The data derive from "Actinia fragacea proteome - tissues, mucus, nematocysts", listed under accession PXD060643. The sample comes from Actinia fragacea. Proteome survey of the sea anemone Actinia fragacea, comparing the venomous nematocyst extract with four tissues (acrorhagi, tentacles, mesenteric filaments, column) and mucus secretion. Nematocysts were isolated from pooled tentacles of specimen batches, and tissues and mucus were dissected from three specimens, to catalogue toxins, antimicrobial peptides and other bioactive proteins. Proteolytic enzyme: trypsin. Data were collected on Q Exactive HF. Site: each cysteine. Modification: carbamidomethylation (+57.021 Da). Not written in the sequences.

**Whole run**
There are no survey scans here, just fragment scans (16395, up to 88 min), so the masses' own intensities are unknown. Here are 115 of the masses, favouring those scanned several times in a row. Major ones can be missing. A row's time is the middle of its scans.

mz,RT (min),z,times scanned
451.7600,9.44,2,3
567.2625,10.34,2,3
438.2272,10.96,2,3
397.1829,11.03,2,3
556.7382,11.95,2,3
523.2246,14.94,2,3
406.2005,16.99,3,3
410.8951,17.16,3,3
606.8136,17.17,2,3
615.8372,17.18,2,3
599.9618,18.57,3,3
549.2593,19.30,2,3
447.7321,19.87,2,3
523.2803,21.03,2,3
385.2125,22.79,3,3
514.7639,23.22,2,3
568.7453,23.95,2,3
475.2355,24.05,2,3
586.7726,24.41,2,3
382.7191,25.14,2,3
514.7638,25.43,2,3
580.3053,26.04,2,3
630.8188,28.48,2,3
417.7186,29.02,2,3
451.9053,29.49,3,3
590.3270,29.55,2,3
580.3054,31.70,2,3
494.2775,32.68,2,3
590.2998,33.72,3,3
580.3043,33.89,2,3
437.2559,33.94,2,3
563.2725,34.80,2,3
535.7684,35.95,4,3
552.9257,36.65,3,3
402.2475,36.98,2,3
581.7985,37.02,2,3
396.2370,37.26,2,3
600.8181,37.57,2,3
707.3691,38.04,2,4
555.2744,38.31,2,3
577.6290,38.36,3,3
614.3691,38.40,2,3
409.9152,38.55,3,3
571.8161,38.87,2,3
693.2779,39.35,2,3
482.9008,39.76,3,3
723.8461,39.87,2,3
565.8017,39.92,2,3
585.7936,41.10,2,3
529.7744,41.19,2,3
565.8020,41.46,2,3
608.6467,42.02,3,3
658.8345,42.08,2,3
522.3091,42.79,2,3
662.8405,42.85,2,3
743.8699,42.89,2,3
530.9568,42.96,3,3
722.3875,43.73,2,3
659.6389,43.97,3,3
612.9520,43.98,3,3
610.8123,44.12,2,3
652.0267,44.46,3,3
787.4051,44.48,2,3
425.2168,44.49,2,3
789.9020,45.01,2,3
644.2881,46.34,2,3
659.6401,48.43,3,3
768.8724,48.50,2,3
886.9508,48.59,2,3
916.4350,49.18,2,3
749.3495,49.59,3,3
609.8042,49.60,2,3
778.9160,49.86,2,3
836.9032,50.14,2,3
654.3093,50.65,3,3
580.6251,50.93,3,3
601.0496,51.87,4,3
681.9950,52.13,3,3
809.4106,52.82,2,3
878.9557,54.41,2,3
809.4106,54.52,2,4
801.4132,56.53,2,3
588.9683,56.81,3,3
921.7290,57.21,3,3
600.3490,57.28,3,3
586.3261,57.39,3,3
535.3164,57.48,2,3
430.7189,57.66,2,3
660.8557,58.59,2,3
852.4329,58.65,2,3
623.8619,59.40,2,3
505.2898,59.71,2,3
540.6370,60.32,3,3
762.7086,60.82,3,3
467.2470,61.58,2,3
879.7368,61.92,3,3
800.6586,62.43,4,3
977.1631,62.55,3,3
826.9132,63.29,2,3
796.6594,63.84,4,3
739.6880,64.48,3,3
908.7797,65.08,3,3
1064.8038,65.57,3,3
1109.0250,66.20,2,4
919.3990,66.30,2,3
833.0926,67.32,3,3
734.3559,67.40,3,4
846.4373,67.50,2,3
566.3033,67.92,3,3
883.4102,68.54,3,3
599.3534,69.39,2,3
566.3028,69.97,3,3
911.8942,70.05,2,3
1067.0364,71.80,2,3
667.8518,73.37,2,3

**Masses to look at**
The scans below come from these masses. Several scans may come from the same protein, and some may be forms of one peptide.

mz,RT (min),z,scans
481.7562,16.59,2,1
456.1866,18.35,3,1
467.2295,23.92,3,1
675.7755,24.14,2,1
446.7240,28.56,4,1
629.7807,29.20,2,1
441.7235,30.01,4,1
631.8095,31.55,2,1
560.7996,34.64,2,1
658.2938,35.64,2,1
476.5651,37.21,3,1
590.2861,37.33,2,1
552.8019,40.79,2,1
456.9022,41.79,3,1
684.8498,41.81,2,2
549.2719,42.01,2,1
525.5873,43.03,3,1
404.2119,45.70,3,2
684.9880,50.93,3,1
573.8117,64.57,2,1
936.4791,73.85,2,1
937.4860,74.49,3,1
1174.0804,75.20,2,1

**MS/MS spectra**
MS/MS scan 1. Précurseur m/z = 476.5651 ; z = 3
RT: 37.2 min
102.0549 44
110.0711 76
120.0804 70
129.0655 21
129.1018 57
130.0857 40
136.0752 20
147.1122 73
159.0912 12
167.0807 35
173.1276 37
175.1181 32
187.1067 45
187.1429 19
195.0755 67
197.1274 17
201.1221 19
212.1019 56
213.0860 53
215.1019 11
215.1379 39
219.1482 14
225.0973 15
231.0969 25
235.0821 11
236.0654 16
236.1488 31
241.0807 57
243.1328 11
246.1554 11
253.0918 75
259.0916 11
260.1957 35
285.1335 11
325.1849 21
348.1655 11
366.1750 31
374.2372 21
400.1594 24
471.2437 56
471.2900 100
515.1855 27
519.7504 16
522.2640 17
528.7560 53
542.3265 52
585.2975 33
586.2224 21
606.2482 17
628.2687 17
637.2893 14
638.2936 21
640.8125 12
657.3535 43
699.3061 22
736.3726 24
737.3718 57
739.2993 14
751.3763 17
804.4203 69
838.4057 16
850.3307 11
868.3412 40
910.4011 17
Fragment ions: y1 +K (147.11) | y2 +I (260.20) | y3 +N (374.24) | y4 +P (471.29) | y4 2+ (236.15) | y5 +A (542.33) | y6 +D (657.35) | y7 +F (804.42) | y8 2+ +H (471.24) | y9 2+ +D (528.76) | y10 2+ +L (585.30) | b2 +EE (259.09) | y1-H2O (129.10) | y1-NH3 (130.09) | y9-H2O 2+ (519.75) | y11-H2O 2+ (640.81) | b2-H2O (241.08) | b5-H2O (606.25) | b7-H2O (868.34) | a1 (102.05) | a2 (231.10) | internal PN (212.10) | internal EL-CO (215.14) | internal DH-CO (225.10) | internal EL (243.13) | internal DH (253.09) | internal HF (285.13) | internal PNI (325.18) | internal LDH (366.18) | internal DHF (400.16) | internal DHFD (515.19) | imm H (110.07) | imm F (120.08)
Peptide candidates: {"EELDHFDAPNIK": 0.99}

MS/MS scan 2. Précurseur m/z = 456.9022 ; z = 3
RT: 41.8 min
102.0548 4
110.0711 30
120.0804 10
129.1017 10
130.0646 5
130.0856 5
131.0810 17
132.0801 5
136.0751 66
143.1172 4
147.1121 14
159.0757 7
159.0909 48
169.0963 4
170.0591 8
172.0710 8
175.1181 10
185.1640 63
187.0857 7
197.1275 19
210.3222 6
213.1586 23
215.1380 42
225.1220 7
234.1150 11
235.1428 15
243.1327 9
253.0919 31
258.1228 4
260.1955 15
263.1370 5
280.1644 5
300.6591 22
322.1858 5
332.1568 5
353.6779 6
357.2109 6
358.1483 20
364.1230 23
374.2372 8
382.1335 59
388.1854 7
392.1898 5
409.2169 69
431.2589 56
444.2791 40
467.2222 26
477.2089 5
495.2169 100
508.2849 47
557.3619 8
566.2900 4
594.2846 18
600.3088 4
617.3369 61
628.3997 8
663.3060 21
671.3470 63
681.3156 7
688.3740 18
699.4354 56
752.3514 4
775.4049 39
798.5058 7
Fragment ions: y1 +K (147.11) | y2 +L (260.20) | y3 +N (374.24) | y4 +G (431.26) | y5 +W (617.34) | y6 +A (688.37) | y7 +S (775.40) | b2 +HD (253.09) | b3 +E (382.13) | b4 +I (495.22) | b5 +V (594.28) | b6 +S (681.32) | b7 +A (752.35) | y1-H2O (129.10) | y1-NH3 (130.09) | y3-NH3 (357.21) | y5-NH3 (600.31) | y5-NH3 2+ (300.66) | y6-NH3 (671.35) | b3-H2O (364.12) | b4-H2O (477.21) | b6-H2O (663.31) | b6-H2O 2+ (332.16) | a4 (467.22) | a5 (566.29) | internal SA-CO (131.08) | internal SA (159.08) | internal GN (172.07) | internal IV-CO (185.16) | internal IV (213.16) | internal EI-CO (215.14) | internal EI-H2O (225.12) | internal EI (243.13) | internal AW (258.12) | internal WGN (358.15) | imm E (102.05) | imm H (110.07) | imm W (159.09)
Peptide candidates: {"HDEIVSAWGNLK": 0.99}

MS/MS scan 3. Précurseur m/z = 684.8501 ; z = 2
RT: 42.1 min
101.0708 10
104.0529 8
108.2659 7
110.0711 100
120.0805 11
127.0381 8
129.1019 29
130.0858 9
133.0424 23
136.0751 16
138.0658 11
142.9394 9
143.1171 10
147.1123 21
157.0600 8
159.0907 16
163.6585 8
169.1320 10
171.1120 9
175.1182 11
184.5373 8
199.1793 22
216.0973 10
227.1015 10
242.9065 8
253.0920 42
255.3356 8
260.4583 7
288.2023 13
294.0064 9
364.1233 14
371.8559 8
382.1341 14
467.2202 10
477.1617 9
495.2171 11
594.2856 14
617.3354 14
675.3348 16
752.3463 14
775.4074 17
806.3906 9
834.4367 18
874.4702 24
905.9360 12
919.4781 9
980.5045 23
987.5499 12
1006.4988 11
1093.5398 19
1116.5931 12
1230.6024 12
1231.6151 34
The same neutral mass as scan 2, at another charge and at about the same time. Recurring here: scan 2's b2, b3, b4, b5, b7, y1, y5 and y7.
Fragment ions: y1 +K (147.11) | y5 (617.34) | y7 +SA (775.41) | y8 +V (874.47) | y9 +I (987.55) | y10 +E (1116.59) | y11 +D (1231.62) | b2 +HD (253.09) | b3 +E (382.13) | b4 +I (495.22) | b5 +V (594.29) | b7 +SA (752.35) | y1-H2O (129.10) | y1-NH3 (130.09) | b3-H2O (364.12) | a4 (467.22) | imm H (110.07) | imm W (159.09)
Peptide candidates: {"HDEIVSAWGNLK": 0.99}

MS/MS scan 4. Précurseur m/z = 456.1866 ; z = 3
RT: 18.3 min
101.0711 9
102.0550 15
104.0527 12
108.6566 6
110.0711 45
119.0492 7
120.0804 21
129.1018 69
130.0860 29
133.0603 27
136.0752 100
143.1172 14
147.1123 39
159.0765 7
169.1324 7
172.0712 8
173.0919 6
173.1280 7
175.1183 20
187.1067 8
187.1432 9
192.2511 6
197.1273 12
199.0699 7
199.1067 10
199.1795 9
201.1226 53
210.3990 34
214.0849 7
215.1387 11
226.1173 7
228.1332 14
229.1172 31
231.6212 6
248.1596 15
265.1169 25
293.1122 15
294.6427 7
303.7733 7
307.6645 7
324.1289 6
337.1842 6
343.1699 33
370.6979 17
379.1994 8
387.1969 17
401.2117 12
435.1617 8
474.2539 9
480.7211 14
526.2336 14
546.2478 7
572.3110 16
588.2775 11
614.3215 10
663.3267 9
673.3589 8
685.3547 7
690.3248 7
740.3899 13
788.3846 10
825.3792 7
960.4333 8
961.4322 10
Fragment ions: y1 +K (147.11) | y2 +T (248.16) | y3 +M (379.20) | y4 +M[+15.9949] (526.23) | y7 +ADI (825.38) | y9 2+ +EH (546.25) | y1-H2O (129.10) | y1-NH3 (130.09) | imm E (102.06) | imm M (104.05) | imm H (110.07)
Peptide candidates: {"DCEHADIM[+15.9949]MTK": 0.95}
Likely also present: YELGDDTGKPDR (3+), giving y1 (175.12) | b2 (293.11) | y3 (387.20) | y5 (572.31) | y6 (673.36) | y7 (788.38) | y9 (960.43)

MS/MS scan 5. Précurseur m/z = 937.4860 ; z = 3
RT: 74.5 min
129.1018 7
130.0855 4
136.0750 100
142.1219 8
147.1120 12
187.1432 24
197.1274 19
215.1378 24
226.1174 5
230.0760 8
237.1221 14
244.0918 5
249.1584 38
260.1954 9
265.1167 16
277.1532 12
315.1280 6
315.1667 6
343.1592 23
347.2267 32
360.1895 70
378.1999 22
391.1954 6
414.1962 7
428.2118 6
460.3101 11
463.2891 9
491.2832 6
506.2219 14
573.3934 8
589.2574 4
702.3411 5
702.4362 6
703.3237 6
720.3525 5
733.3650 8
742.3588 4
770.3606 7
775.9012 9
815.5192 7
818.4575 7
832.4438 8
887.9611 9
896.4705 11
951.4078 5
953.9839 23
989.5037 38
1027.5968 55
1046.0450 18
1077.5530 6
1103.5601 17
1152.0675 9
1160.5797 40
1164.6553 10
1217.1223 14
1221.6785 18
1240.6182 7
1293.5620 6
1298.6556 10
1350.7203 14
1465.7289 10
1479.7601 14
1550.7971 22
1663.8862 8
Fragment ions: y1 +K (147.11) | y2 +L (260.20) | y3 +S (347.23) | y4 +I (460.31) | y5 +L (573.39) | y6 +E (702.44) | y7 +I (815.52) | y9 +PD (1027.60) | y10 +H (1164.66) | y11 +G (1221.68) | y12 +E (1350.72) | y13 +E (1479.76) | y14 +A (1550.80) | y14 2+ (775.90) | y15 +L (1663.89) | y15 2+ (832.44) | y16 2+ +Q (896.47) | y17 2+ +D (953.98) | y18 2+ +A (989.50) | y19 2+ +L (1046.05) | y20 2+ +D (1103.56) | y21 2+ +N (1160.58) | y22 2+ +I (1217.12) | y23 2+ +Y (1298.66) | b2 +IT (215.14) | b3 +Y (378.20) | b4 +I (491.28) | b6 +ND (720.35) | y1-H2O (129.10) | y1-NH3 (130.09) | y16-NH3 2+ (887.96) | y21-NH3 2+ (1152.07) | b2-H2O (197.13) | b3-H2O (360.19) | b6-H2O (702.34) | b6-NH3 (703.32) | a2 (187.14) | a4 (463.29) | internal ND (230.08) | internal TY-CO (237.12) | internal DQ (244.09) | internal YI-CO (249.16) | internal TY (265.12) | internal YI (277.15) | internal ADQ (315.13) | internal IND (343.16) | internal YIN (391.20) | internal NDLA (414.20) | internal LADQ (428.21) | internal YIND (506.22) | imm Y (136.08)
Peptide candidates: {"ITYINDLADQLAEEGHPDIELISLK": 0.99}

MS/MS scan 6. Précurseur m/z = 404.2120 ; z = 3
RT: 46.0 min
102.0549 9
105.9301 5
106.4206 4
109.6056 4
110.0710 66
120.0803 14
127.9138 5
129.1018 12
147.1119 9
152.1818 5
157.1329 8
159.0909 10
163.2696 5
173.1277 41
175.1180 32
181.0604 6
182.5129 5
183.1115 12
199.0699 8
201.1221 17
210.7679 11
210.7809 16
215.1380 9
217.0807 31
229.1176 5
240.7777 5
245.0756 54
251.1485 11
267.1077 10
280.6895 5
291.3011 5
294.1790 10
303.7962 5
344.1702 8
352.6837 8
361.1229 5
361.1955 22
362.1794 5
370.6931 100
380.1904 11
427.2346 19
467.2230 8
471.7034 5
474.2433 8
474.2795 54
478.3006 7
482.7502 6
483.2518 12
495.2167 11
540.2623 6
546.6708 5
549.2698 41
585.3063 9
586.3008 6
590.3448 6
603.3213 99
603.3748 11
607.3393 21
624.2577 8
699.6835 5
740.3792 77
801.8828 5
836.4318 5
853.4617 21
Fragment ions: y1 +R (175.12) | y2 +W (361.20) | y3 +L (474.28) | y4 +E (603.32) | y5 +H (740.38) | y5 2+ (370.69) | y6 +L (853.46) | y6 2+ (427.23) | y8 2+ +DE (549.27) | b2 +LD (229.12) | y2-NH3 (344.17) | y4-H2O (585.31) | y4-NH3 (586.30) | y5-NH3 2+ (362.18) | y6-NH3 (836.43) | y7-H2O 2+ (482.75) | y8-H2O 2+ (540.26) | a2 (201.12) | internal DE-CO (217.08) | internal DE (245.08) | internal LH (251.15) | internal HE (267.11) | internal ELH (380.19) | internal DELH (495.22) | imm E (102.05) | imm H (110.07) | imm W (159.09)
Peptide candidates: {"LDELHELWR": 0.99}

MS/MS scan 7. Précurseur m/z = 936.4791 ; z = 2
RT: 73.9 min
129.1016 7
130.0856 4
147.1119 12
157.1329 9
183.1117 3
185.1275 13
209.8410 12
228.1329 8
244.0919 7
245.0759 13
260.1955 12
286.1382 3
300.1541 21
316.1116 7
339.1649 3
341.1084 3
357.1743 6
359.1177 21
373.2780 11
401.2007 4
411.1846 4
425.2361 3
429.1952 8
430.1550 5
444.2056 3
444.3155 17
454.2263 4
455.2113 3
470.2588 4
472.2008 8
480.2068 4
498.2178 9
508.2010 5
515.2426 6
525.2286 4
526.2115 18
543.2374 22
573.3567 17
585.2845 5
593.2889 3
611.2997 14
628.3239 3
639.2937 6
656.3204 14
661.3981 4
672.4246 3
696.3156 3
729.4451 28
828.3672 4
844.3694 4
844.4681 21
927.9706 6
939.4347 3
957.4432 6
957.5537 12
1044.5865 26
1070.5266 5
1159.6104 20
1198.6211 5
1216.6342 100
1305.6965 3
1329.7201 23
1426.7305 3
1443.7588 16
Fragment ions: y1 +K (147.11) | y2 +I (260.20) | y3 +L (373.28) | y4 +A (444.32) | y5 +E (573.36) | y6 +V (672.42) | y7 +G (729.45) | y8 +D (844.47) | y9 +L (957.55) | y10 +S (1044.59) | y11 +D (1159.61) | y12 +G (1216.63) | y13 +L (1329.72) | y14 +N (1443.76) | b2 +LA (185.13) | b3 +D (300.15) | b4 +E (429.20) | b5 +N (543.24) | b6 +L (656.32) | b8 +GD (828.37) | y1-H2O (129.10) | y1-NH3 (130.09) | y12-H2O (1198.62) | y14-NH3 (1426.73) | b4-H2O (411.18) | b5-H2O (525.23) | b5-NH3 (526.21) | b6-NH3 (639.29) | b7-NH3 (696.32) | a2 (157.13) | a4 (401.20) | a5 (515.24) | a6 (628.32) | parent-NH3 2+ (927.97) | internal NL (228.13) | internal EN (244.09) | internal DE (245.08) | internal LGD (286.14) | internal ADE (316.11) | internal ENL-H2O (339.16) | internal DEN-H2O (341.11) | internal ENL (357.17) | internal DEN (359.12) | internal ADEN (430.16) | internal DENL (472.20)
Peptide candidates: {"LADENLGDSLDGVEALIK": 0.99}

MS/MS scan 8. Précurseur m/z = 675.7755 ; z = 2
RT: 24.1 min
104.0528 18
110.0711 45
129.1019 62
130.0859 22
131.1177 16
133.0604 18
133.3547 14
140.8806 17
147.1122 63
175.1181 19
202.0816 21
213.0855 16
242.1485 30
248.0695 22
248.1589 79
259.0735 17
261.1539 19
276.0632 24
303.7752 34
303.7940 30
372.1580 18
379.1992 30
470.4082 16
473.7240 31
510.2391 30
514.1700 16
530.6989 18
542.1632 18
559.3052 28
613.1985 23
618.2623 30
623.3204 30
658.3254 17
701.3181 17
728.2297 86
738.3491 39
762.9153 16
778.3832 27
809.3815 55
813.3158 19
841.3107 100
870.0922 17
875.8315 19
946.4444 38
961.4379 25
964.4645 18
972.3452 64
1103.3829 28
Relative to scan 4, this peptide measures about 16.00 Da lighter. The peaks in common include that scan's y1, y2 and y3. Moved by the same mass: that scan's y4 to 510.24, y7 to 809.38.
Fragment ions: y1 +K (147.11) | y2 +T (248.16) | y3 +M (379.20) | y4 +M (510.24) | y5 +I (623.32) | y6 +D (738.35) | y7 +A (809.38) | y8 +H (946.44) | y8 2+ (473.72) | y10 2+ +CE (618.26) | b2 +DC (276.06) | b4 +EH (542.16) | b5 +A (613.20) | b6 +D (728.23) | b7 +I (841.31) | b8 +M (972.35) | b9 +M (1103.38) | y1-H2O (129.10) | y1-NH3 (130.09) | a2 (248.07) | a4 (514.17) | a7 (813.32) | imm M (104.05) | imm H (110.07)
Peptide candidates: {"DCEHADIMMTK": 0.99}

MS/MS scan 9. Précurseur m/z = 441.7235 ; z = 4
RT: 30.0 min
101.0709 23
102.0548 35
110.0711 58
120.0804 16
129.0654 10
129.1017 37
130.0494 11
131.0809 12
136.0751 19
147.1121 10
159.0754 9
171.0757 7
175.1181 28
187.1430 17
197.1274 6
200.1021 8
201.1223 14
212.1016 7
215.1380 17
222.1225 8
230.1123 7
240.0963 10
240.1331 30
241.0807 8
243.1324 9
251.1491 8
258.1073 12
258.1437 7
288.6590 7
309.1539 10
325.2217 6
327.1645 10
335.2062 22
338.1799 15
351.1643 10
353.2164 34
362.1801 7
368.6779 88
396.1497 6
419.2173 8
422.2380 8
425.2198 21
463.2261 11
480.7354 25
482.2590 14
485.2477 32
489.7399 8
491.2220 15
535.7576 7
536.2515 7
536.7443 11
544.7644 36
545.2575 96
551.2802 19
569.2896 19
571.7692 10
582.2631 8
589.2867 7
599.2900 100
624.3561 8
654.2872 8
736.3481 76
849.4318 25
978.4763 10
Fragment ions: y1 +R (175.12) | y2 +Y (338.18) | y3 +F (485.25) | y4 +N (599.29) | y5 +H (736.35) | y5 2+ (368.68) | y6 +I (849.43) | y6 2+ (425.22) | y7 +E (978.48) | y7 2+ (489.74) | y9 2+ +AQ (589.29) | b2 +EK (258.14) | y4-NH3 (582.26) | y7-H2O 2+ (480.74) | y8-H2O 2+ (544.76) | y8-NH3 2+ (545.26) | b2-H2O (240.13) | b3-H2O (353.22) | b4-H2O (482.26) | b5-H2O (569.29) | a1 (102.05) | internal SA-CO (131.08) | internal SA (159.08) | internal AQ (200.10) | internal LE-CO (215.14) | internal QE-CO (230.11) | internal QE-H2O (240.10) | internal LE (243.13) | internal IH (251.15) | internal QE (258.11) | imm Q (101.07) | imm H (110.07) | imm F (120.08) | imm Y (136.08)
Peptide candidates: {"EKLESAQEIHNFYR": 0.99}

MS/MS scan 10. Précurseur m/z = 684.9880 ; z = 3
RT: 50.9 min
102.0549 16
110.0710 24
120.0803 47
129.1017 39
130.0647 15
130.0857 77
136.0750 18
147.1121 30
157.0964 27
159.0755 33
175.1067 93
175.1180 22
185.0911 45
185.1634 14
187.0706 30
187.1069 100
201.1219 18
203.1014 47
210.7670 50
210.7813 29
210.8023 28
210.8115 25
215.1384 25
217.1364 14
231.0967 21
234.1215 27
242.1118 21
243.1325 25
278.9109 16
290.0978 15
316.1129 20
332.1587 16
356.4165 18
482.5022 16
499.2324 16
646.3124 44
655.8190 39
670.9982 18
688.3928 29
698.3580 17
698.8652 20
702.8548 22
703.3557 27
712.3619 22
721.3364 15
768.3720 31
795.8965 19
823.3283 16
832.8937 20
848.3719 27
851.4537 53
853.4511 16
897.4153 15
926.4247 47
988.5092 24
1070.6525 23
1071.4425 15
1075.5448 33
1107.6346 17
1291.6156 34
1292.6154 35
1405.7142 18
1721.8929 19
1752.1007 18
Fragment ions: y1 +R (175.12) | y6 (688.39) | y7 +Y (851.45) | y8 +H (988.51) | y9 +S (1075.54) | y11 +SE (1291.62) | y11 2+ (646.31) | y12 2+ +I (702.85) | y13 2+ +M (768.37) | y14 2+ +E (832.89) | y15 2+ +E (897.42) | b2 +TT (203.10) | b2-H2O (185.09) | b3-H2O (242.11) | a2 (175.11) | internal GEE (316.11) | internal MIS (332.16) | imm E (102.05) | imm H (110.07) | imm Y (136.08) | y12 2+ isotope (703.36) | y11 isotope (1292.62)
Peptide candidates: {"TTGEEMISESHYASELIR": 0.99}

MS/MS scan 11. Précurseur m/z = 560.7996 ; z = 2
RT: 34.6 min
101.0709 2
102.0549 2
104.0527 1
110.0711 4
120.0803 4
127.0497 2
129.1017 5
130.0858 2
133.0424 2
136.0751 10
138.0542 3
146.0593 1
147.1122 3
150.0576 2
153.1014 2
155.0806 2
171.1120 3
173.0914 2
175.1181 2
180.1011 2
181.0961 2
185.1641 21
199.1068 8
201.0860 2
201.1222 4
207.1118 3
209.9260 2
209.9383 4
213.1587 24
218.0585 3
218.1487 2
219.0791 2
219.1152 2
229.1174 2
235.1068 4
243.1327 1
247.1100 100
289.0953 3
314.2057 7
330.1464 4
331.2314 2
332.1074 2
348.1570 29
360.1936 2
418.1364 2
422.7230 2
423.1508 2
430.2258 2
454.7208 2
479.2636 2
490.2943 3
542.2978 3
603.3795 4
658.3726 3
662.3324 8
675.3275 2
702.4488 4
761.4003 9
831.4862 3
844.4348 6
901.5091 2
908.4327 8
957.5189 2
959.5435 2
Fragment ions: y1 +K (147.11) | y2 +A (218.15) | y3 +L (331.23) | y6 +SDE (662.33) | y7 +V (761.40) | y8 +M[+15.9949] (908.43) | y8 2+ (454.72) | b2 +VL (213.16) | b3 +M[+15.9949] (360.19) | y1-H2O (129.10) | y1-NH3 (130.09) | y2-NH3 (201.12) | y3-NH3 (314.21) | y8-CH4SO (844.43) | y8-CH4SO 2+ (422.72) | y9-CH4SO (957.52) | a2 (185.16) | internal SDE (332.11) | imm E (102.05) | imm M (104.05)
Peptide candidates: {"VLM[+15.9949]VSDELAK": 0.99}

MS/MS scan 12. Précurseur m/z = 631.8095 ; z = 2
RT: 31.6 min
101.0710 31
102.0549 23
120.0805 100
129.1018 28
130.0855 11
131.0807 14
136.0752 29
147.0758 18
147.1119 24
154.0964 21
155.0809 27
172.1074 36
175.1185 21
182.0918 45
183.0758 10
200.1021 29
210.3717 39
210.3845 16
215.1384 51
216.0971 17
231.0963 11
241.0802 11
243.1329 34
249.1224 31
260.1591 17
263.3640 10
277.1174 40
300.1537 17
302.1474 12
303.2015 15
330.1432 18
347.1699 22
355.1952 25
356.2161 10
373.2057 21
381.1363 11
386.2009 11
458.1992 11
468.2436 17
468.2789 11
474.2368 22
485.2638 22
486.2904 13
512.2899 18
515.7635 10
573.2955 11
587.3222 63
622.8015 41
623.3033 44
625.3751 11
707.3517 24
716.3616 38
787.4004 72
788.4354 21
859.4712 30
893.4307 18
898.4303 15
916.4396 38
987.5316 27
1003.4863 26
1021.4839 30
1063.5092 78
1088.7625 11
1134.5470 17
Fragment ions: y1 +R (175.12) | y4 +NAN (474.24) | y5 +L (587.32) | y6 +E (716.36) | y7 +A (787.40) | y8 +E (916.44) | y9 +F (1063.51) | y10 +A (1134.55) | b2 +QA (200.10) | b3 +F (347.17) | y8-H2O (898.43) | b2-H2O (182.09) | b2-NH3 (183.08) | b3-NH3 (330.14) | b4-H2O (458.20) | a1 (101.07) | a2 (172.11) | parent-H2O 2+ (622.80) | internal EL-CO (215.14) | internal EL (243.13) | internal FE-CO (249.12) | internal FE (277.12) | imm E (102.05) | imm F (120.08) | parent-H2O 2+ isotope (623.30)
Peptide candidates: {"QAFEAELNANR": 0.99}

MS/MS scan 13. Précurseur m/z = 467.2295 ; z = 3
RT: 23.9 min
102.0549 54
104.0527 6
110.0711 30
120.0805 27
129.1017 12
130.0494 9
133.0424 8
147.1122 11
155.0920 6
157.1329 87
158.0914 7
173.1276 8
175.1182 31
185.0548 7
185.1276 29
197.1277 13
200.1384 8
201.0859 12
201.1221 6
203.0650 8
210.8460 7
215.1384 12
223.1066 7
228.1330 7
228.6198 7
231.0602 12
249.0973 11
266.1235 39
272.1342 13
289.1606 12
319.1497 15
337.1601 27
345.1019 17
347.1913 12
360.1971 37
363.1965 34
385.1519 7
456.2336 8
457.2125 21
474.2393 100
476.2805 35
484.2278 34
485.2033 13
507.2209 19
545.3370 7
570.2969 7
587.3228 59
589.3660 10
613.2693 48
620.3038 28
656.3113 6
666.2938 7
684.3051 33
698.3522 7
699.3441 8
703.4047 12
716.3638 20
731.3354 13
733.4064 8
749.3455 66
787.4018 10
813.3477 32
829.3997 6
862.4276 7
Against scan 12, the neutral mass is about 137.06 Da heavier. Recurring here: that scan's y1, y4, y5, y6 and y7. Moved by the same mass: that scan's b2 to 337.16 (b3 here), b3 to 484.23 (b4 here).
Fragment ions: y1 +R (175.12) | y2 +N (289.16) | y3 +A (360.20) | y4 +N (474.24) | y5 +L (587.32) | y6 +E (716.36) | y7 +A (787.40) | b2 +HQ (266.12) | b3 +A (337.16) | b4 +F (484.23) | b5 +E (613.27) | b6 +A (684.31) | b7 +E (813.35) | y1-NH3 (158.09) | y2-NH3 (272.13) | y4-NH3 (457.21) | y5-NH3 (570.30) | y6-H2O (698.35) | y6-NH3 (699.34) | b2-NH3 (249.10) | b3-H2O (319.15) | b6-H2O (666.29) | a4 (456.23) | a6 (656.31) | internal LN-CO (200.14) | internal EA (201.09) | internal LN (228.13) | imm E (102.05) | imm H (110.07) | imm F (120.08)
Peptide candidates: {"HQAFEAELNANR": 0.99}
Likely also present: ALELCAEK (2+), giving y1 (147.11) | b2 (185.13) | y3 (347.19) | y4 (507.22) | y5 (620.30) | y6 (749.35) | y7 (862.43)

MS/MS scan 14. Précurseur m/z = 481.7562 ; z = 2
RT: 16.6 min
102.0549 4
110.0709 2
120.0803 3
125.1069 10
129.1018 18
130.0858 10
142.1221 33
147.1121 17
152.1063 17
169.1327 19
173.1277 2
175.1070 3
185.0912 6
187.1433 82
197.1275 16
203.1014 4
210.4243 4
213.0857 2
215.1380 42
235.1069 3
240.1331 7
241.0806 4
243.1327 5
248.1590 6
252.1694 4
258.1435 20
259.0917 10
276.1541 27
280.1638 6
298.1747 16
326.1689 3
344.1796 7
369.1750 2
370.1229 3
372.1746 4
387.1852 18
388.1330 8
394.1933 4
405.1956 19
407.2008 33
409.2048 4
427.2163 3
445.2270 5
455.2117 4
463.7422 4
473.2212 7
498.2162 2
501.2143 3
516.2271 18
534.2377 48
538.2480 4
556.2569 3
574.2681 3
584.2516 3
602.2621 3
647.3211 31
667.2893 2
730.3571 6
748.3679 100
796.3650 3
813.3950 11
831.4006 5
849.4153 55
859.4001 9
Fragment ions: y1 +K (147.11) | y2 +E (276.15) | y3 +E (405.20) | y4 +E (534.24) | y5 +I (647.32) | y6 +T (748.37) | y7 +T (849.42) | b2 +LT (215.14) | y1-H2O (129.10) | y1-NH3 (130.09) | y2-H2O (258.14) | y3-H2O (387.19) | y4-H2O (516.23) | y6-H2O (730.36) | y7-H2O (831.40) | b2-H2O (197.13) | b3-H2O (298.17) | a2 (187.14) | internal TT-CO (175.11) | internal TT-H2O (185.09) | internal TT (203.10) | internal EE-H2O (241.08) | internal IE (243.13) | internal EE (259.09) | internal TIE-H2O (326.17) | internal TIE (344.18) | internal EEE-H2O (370.12) | internal IEE (372.17) | internal EEE (388.13) | internal TTIE (445.23) | internal TIEE (473.22) | internal IEEE (501.21) | imm E (102.05)
Peptide candidates: {"LTTIEEEK": 0.99}

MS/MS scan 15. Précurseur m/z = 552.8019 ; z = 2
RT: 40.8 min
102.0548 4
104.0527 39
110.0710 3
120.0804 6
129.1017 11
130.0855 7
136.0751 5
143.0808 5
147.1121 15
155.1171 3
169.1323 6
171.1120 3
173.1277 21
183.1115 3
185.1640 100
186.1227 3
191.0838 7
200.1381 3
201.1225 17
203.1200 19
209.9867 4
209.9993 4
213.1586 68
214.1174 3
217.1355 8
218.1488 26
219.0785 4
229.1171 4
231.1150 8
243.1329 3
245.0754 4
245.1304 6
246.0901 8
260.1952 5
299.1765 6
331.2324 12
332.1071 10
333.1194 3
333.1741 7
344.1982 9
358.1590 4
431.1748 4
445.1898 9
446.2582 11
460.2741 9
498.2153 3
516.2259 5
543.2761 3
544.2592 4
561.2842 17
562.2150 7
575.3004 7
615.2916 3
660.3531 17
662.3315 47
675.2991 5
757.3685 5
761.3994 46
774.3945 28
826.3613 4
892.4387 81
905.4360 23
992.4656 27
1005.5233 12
Relative to scan 11, this peptide measures about 16.00 Da lighter. Recurring here: that scan's b2, y1, y2, y3, y6 and y7. Moved by the same mass: scan 11's b3 to 344.20, y8 to 892.44.
Fragment ions: y1 +K (147.11) | y2 +A (218.15) | y3 +L (331.23) | y4 +E (460.27) | y5 +D (575.30) | y6 +S (662.33) | y7 +V (761.40) | y8 +M (892.44) | y9 +L (1005.52) | b2 +VL (213.16) | b3 +M (344.20) | y1-H2O (129.10) | y1-NH3 (130.09) | y2-H2O (200.14) | y2-NH3 (201.12) | a2 (185.16) | internal MV-CO (203.12) | internal LM-CO (217.14) | internal MV (231.12) | internal EL (243.13) | internal DE (245.08) | internal LM (245.13) | internal SDE (332.11) | internal DEL (358.16) | internal VSDE (431.17) | internal SDEL (445.19) | imm E (102.05) | imm M (104.05)
Peptide candidates: {"VLMVSDELAK": 0.99}
Likely also present: LSMNVDLDAK (2+), giving y3 (333.17) | y4 (446.26) | y5 (561.28) | y6 (660.35) | y7 (774.39) | y8 (905.44) | y9 (992.47)

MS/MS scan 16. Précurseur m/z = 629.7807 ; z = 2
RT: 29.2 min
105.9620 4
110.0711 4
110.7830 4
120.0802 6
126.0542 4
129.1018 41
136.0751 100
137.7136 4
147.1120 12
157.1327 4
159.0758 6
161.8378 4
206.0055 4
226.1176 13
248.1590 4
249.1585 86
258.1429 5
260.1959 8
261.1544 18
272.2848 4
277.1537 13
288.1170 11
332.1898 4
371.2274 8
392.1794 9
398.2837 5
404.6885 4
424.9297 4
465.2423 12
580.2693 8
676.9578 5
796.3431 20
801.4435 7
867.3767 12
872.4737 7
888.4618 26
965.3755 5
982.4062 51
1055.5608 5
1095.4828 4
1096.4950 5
Fragment ions: y1 +K (147.11) | y2 +N (261.15) | y4 +GF (465.24) | y5 +D (580.27) | y7 +SE (796.34) | y8 +A (867.38) | y9 +D (982.41) | y10 +I (1095.48) | b2 +YI (277.15) | b3 +D (392.18) | y1-H2O (129.10) | y9-NH3 (965.38) | a2 (249.16) | internal AS (159.08) | internal ASE (288.12) | imm F (120.08) | imm Y (136.08) | y10 isotope (1096.50)
Peptide candidates: {"YIDASEDGFNK": 0.99}

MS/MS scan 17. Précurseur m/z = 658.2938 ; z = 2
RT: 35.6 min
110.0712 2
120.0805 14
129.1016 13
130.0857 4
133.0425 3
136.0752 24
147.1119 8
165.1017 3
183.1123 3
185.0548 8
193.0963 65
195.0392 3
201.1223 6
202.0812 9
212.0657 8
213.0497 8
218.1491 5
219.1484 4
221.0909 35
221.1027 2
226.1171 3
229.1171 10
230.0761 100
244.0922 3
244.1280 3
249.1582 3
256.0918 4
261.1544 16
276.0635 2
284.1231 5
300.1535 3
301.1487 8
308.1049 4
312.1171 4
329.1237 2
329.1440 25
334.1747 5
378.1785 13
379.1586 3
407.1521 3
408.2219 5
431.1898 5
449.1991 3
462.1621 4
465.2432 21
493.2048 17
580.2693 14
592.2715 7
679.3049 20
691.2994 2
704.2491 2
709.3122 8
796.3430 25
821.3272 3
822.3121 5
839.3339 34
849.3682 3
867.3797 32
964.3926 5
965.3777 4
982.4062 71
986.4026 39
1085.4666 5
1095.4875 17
Against scan 16, the neutral mass is about 57.03 Da heavier. The peaks in common include scan 16's y1, y2, y4, y5, y7, y8, y9 and y10. Moved by the same mass: that scan's b2 to 334.17 (b3 here), b3 to 449.20 (b4 here).
Fragment ions: y1 +K (147.11) | y2 +N (261.15) | y3 +F (408.22) | y4 +G (465.24) | y5 +D (580.27) | y6 +E (709.31) | y7 +S (796.34) | y8 +A (867.38) | y9 +D (982.41) | y10 +I (1095.49) | b2 +GY (221.09) | b3 +I (334.17) | b4 +D (449.20) | y1-H2O (129.10) | y1-NH3 (130.09) | y2-NH3 (244.13) | y6-H2O (691.30) | y8-H2O (849.37) | y9-H2O (964.39) | y9-NH3 (965.38) | b4-H2O (431.19) | a2 (193.10) | internal ID-CO (201.12) | internal ID (229.12) | internal IDA (300.15) | imm F (120.08) | imm Y (136.08)
Peptide candidates: {"GYIDASEDGFNK": 0.99}
Likely also present: DNVFCSVDCAK (2+), giving y2 (218.15) | b2 (230.08) | b3 (329.14) | y3 (378.18) | y4 (493.20) | y5 (592.27) | y6 (679.30) | y7 (839.33) | y8 (986.40) | y9 (1085.47)

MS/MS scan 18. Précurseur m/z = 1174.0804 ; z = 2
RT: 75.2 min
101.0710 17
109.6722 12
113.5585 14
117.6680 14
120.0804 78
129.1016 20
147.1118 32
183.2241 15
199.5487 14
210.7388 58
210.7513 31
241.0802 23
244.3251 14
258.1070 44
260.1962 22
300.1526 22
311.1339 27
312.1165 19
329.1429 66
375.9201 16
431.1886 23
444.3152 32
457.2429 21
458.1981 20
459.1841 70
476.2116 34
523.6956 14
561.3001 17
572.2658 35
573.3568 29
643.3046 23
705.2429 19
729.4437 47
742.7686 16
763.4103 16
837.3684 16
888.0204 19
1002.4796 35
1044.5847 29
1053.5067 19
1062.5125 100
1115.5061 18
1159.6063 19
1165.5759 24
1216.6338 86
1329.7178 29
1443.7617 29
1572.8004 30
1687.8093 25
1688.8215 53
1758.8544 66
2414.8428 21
Compared with scan 7, the neutral mass is about 475.20 Da heavier. The peaks in common include scan 7's y4, y5, y7, y10, y11, y12, y13 and y14.
Fragment ions: y1 +K (147.11) | y2 +I (260.20) | y4 +AL (444.32) | y5 +E (573.36) | y7 +GV (729.44) | y10 +SLD (1044.58) | y11 +D (1159.61) | y12 +G (1216.63) | y13 +L (1329.72) | y14 +N (1443.76) | y15 +E (1572.80) | y17 +AD (1758.85) | b2 +QE (258.11) | b3 +A (329.14) | b4 +F (476.21) | y1-H2O (129.10) | b2-NH3 (241.08) | b3-H2O (311.13) | b3-NH3 (312.12) | b4-H2O (458.20) | b4-NH3 (459.18) | b5-NH3 (572.27) | b6-NH3 (643.30) | a1 (101.07) | parent-NH3 2+ (1165.58) | internal LAD (300.15) | imm F (120.08)
Peptide candidates: {"QEAFLADENLGDSLDGVEALIK": 0.90}

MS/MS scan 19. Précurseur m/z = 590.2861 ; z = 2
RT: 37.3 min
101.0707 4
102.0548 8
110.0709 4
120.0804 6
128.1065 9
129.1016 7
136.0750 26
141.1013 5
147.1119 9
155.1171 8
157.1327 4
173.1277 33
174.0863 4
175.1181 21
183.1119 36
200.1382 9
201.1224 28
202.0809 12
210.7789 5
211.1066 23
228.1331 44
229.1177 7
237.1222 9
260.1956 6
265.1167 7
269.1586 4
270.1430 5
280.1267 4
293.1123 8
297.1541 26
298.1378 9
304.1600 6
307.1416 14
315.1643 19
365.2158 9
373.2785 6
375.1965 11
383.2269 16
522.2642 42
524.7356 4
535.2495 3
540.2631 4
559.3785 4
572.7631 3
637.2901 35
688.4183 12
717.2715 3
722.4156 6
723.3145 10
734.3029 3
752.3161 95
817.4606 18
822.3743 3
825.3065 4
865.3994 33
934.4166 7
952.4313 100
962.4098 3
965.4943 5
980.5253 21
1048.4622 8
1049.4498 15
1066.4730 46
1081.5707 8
Fragment ions: y1 +R (175.12) | y2 +E (304.16) | y3 +A (375.20) | y4 +F (522.26) | y5 +D (637.29) | y6 +D (752.32) | y7 +I (865.40) | y8 +S (952.43) | y9 +N (1066.47) | b2 +IN (228.13) | b3 +S (315.16) | y6-H2O (734.30) | y8-H2O (934.42) | y9-H2O (1048.46) | y9-NH3 (1049.45) | y9-H2O 2+ (524.74) | b2-NH3 (211.11) | b3-H2O (297.15) | b3-NH3 (298.14) | a2 (200.14) | internal SI-CO (173.13) | internal NS-CO (174.09) | internal SI-H2O (183.11) | internal SI (201.12) | internal NS (202.08) | internal ID (229.12) | imm E (102.05) | imm F (120.08)
Peptide candidates: {"INSIDDFAER": 0.99}

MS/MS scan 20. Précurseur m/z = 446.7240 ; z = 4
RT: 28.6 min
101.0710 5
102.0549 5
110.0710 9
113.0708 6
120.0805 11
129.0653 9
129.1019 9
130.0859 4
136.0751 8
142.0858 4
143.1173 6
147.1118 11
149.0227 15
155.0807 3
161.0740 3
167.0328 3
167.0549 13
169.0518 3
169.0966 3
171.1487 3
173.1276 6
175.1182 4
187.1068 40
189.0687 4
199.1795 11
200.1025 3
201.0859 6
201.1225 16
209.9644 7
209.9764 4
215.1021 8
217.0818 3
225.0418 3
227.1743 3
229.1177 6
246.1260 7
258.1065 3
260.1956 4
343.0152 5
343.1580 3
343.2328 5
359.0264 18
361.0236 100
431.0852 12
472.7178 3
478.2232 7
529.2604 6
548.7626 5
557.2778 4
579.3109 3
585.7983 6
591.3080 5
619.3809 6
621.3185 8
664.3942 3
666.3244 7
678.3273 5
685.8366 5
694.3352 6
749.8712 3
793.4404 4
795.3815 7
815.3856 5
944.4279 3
Fragment ions: y1 +K (147.11) | y5 (678.33) | y6 +H (815.39) | y7 +E (944.43) | y7 2+ (472.72) | y8 2+ +L (529.26) | y9 2+ +L (585.80) | y10 2+ +A (621.32) | y11 2+ +E (685.84) | y13 2+ +GA (749.87) | b2 +DV (215.10) | b4 +AG (343.16) | y1-H2O (129.10) | y1-NH3 (130.09) | a2 (187.11) | internal AGA (200.10) | internal GAE (258.11) | imm Q (101.07) | imm E (102.05) | imm H (110.07)
Peptide candidates: {"DVAGAEALLEHHQEHK": 0.99}

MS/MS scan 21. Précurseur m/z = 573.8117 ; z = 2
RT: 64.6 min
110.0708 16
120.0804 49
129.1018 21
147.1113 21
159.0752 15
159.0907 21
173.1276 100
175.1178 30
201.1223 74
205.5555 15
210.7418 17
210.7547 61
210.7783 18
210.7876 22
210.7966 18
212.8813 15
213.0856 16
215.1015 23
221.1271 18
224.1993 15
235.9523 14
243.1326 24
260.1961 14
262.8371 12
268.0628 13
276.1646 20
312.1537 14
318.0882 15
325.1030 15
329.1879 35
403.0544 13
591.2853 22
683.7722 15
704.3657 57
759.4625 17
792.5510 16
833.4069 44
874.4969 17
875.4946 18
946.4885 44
Fragment ions: y1 +R (175.12) | y2 +T (276.16) | y4 +WE (591.29) | y5 +L (704.37) | y6 +E (833.41) | y7 +L (946.49) | b2 +SL (201.12) | a2 (173.13) | internal LE (243.13) | imm W (159.09)
Peptide candidates: {"SLLELWETR": 0.99}

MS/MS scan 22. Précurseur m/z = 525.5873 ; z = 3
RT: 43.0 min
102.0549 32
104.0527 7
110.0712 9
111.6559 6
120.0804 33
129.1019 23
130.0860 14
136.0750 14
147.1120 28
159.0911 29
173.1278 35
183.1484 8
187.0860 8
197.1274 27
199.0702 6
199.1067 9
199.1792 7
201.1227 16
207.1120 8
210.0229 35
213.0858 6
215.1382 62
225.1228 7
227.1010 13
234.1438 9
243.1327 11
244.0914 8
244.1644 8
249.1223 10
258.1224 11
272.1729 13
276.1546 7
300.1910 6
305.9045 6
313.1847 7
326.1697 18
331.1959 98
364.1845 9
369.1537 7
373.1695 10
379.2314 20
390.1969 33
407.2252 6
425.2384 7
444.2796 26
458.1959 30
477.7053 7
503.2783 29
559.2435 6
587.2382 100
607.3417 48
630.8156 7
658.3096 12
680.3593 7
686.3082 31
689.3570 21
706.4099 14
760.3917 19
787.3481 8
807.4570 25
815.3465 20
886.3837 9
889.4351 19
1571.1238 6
Fragment ions: y1 +K (147.11) | y2 +E (276.15) | y3 +N (390.20) | y4 +I (503.28) | y5 +W (689.36) | y6 +A (760.39) | y7 +E (889.44) | b4 (458.20) | b5 +E (587.24) | b6 +V (686.31) | b7 +E (815.35) | b8 +A (886.38) | y1-H2O (129.10) | y1-NH3 (130.09) | y3-NH3 (373.17) | y3-NH3 2+ (187.09) | a5 (559.24) | a6 (658.31) | a7 (787.35) | imm E (102.05) | imm W (159.09)
Peptide candidates: {"RDADEVEAWINEK": 0.99}
Likely also present: ELTVYLPSK (2+), giving y2 (234.14) | b2 (243.13) | y3 (331.20) | y4 (444.28) | y5 (607.34) | y6 (706.41) | y7 (807.46)

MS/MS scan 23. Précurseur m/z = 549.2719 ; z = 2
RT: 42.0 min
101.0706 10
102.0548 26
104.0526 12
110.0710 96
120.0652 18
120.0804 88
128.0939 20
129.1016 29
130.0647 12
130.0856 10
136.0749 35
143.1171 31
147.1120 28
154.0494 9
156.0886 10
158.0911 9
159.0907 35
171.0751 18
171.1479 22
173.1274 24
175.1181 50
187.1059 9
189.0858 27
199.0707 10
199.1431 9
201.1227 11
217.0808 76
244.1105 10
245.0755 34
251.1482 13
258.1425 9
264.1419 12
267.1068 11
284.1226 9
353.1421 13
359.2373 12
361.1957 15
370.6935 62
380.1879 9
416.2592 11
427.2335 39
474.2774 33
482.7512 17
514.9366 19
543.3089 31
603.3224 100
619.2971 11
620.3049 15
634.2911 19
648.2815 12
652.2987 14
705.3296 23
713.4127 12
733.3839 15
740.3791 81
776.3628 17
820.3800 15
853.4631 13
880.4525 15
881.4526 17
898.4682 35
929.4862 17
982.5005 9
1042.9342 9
Compared with scan 6, the neutral mass is about 113.08 Da lighter. Recurring here: scan 6's y1, y2, y3, y4, y5, y5 2+, y6 and y6 2+.
Fragment ions: y1 +R (175.12) | y2 +W (361.20) | y3 +L (474.28) | y4 +E (603.32) | y5 +H (740.38) | y5 2+ (370.69) | y6 +L (853.46) | y6 2+ (427.23) | y7 +E (982.50) | b2 +DE (245.08) | y1-NH3 (158.09) | y7-H2O 2+ (482.75) | a2 (217.08) | internal LH (251.15) | internal HE (267.11) | internal ELH (380.19) | imm E (102.05) | imm H (110.07) | imm W (159.09)
Peptide candidates: {"DELHELWR": 0.99}

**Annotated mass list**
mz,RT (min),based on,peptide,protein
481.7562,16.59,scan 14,LTTIEEEK,"Spectrin alpha chain, non-erythrocytic 1-like (A0A6P8J9G7)"
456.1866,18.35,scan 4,DCEHADIM[+15.9949]MTK,"Spectrin alpha chain, non-erythrocytic 1-like (A0A6P8J9G7)"
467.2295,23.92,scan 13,HQAFEAELNANR,"Spectrin alpha chain, non-erythrocytic 1-like (A0A6P8J9G7)"
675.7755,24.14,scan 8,DCEHADIMMTK,"Spectrin alpha chain, non-erythrocytic 1-like (A0A6P8J9G7)"
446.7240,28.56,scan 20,DVAGAEALLEHHQEHK,"Spectrin alpha chain, non-erythrocytic 1-like (A0A6P8J9G7)"
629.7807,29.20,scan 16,YIDASEDGFNK,"Spectrin alpha chain, non-erythrocytic 1-like (A0A6P8J9G7)"
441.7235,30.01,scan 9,EKLESAQEIHNFYR,"Spectrin alpha chain, non-erythrocytic 1-like (A0A6P8J9G7)"
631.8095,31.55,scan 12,QAFEAELNANR,"Spectrin alpha chain, non-erythrocytic 1-like (A0A6P8J9G7)"
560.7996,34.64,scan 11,VLM[+15.9949]VSDELAK,"Spectrin alpha chain, non-erythrocytic 1-like (A0A6P8J9G7)"
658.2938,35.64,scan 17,GYIDASEDGFNK,"Spectrin alpha chain, non-erythrocytic 1-like (A0A6P8J9G7)"
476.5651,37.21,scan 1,EELDHFDAPNIK,"Spectrin alpha chain, non-erythrocytic 1-like (A0A6P8J9G7)"
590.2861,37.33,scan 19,INSIDDFAER,"Spectrin alpha chain, non-erythrocytic 1-like (A0A6P8J9G7)"
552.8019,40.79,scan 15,VLMVSDELAK,"Spectrin alpha chain, non-erythrocytic 1-like (A0A6P8J9G7)"
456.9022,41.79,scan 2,HDEIVSAWGNLK,"Spectrin alpha chain, non-erythrocytic 1-like (A0A6P8J9G7)"
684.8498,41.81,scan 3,HDEIVSAWGNLK,"Spectrin alpha chain, non-erythrocytic 1-like (A0A6P8J9G7)"
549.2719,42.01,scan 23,DELHELWR,"Spectrin alpha chain, non-erythrocytic 1-like (A0A6P8J9G7)"
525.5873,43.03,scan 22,RDADEVEAWINEK,"Spectrin alpha chain, non-erythrocytic 1-like (A0A6P8J9G7)"
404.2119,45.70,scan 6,LDELHELWR,"Spectrin alpha chain, non-erythrocytic 1-like (A0A6P8J9G7)"
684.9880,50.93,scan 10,TTGEEMISESHYASELIR,"Spectrin alpha chain, non-erythrocytic 1-like (A0A6P8J9G7)"
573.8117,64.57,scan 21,SLLELWETR,"Spectrin alpha chain, non-erythrocytic 1-like (A0A6P8J9G7)"
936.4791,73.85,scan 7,LADENLGDSLDGVEALIK,"Spectrin alpha chain, non-erythrocytic 1-like (A0A6P8J9G7)"
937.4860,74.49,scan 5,ITYINDLADQLAEEGHPDIELISLK,"Spectrin alpha chain, non-erythrocytic 1-like (A0A6P8J9G7)"
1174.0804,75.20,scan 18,QEAFLADENLGDSLDGVEALIK,"Spectrin alpha chain, non-erythrocytic 1-like (A0A6P8J9G7)"

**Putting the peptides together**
- Scans 1, 2, 3, 4, 5, 6, 7, 8, 9, 10, 11, 12, 13, 14, 15, 16, 17, 18, 19, 20, 21, 22 and 23: 20 peptides of Spectrin alpha chain, non-erythrocytic 1-like (LOC116308157, A0A6P8J9G7, Actinia tenebrosa). These scans cover residues 54-66, 107-124, 208-232, 252-265, 339-350, 385-422, 445-452, 454-462, 478-510, 526-535, 617-628, 656-664 and 748-759 of its 2414 residues.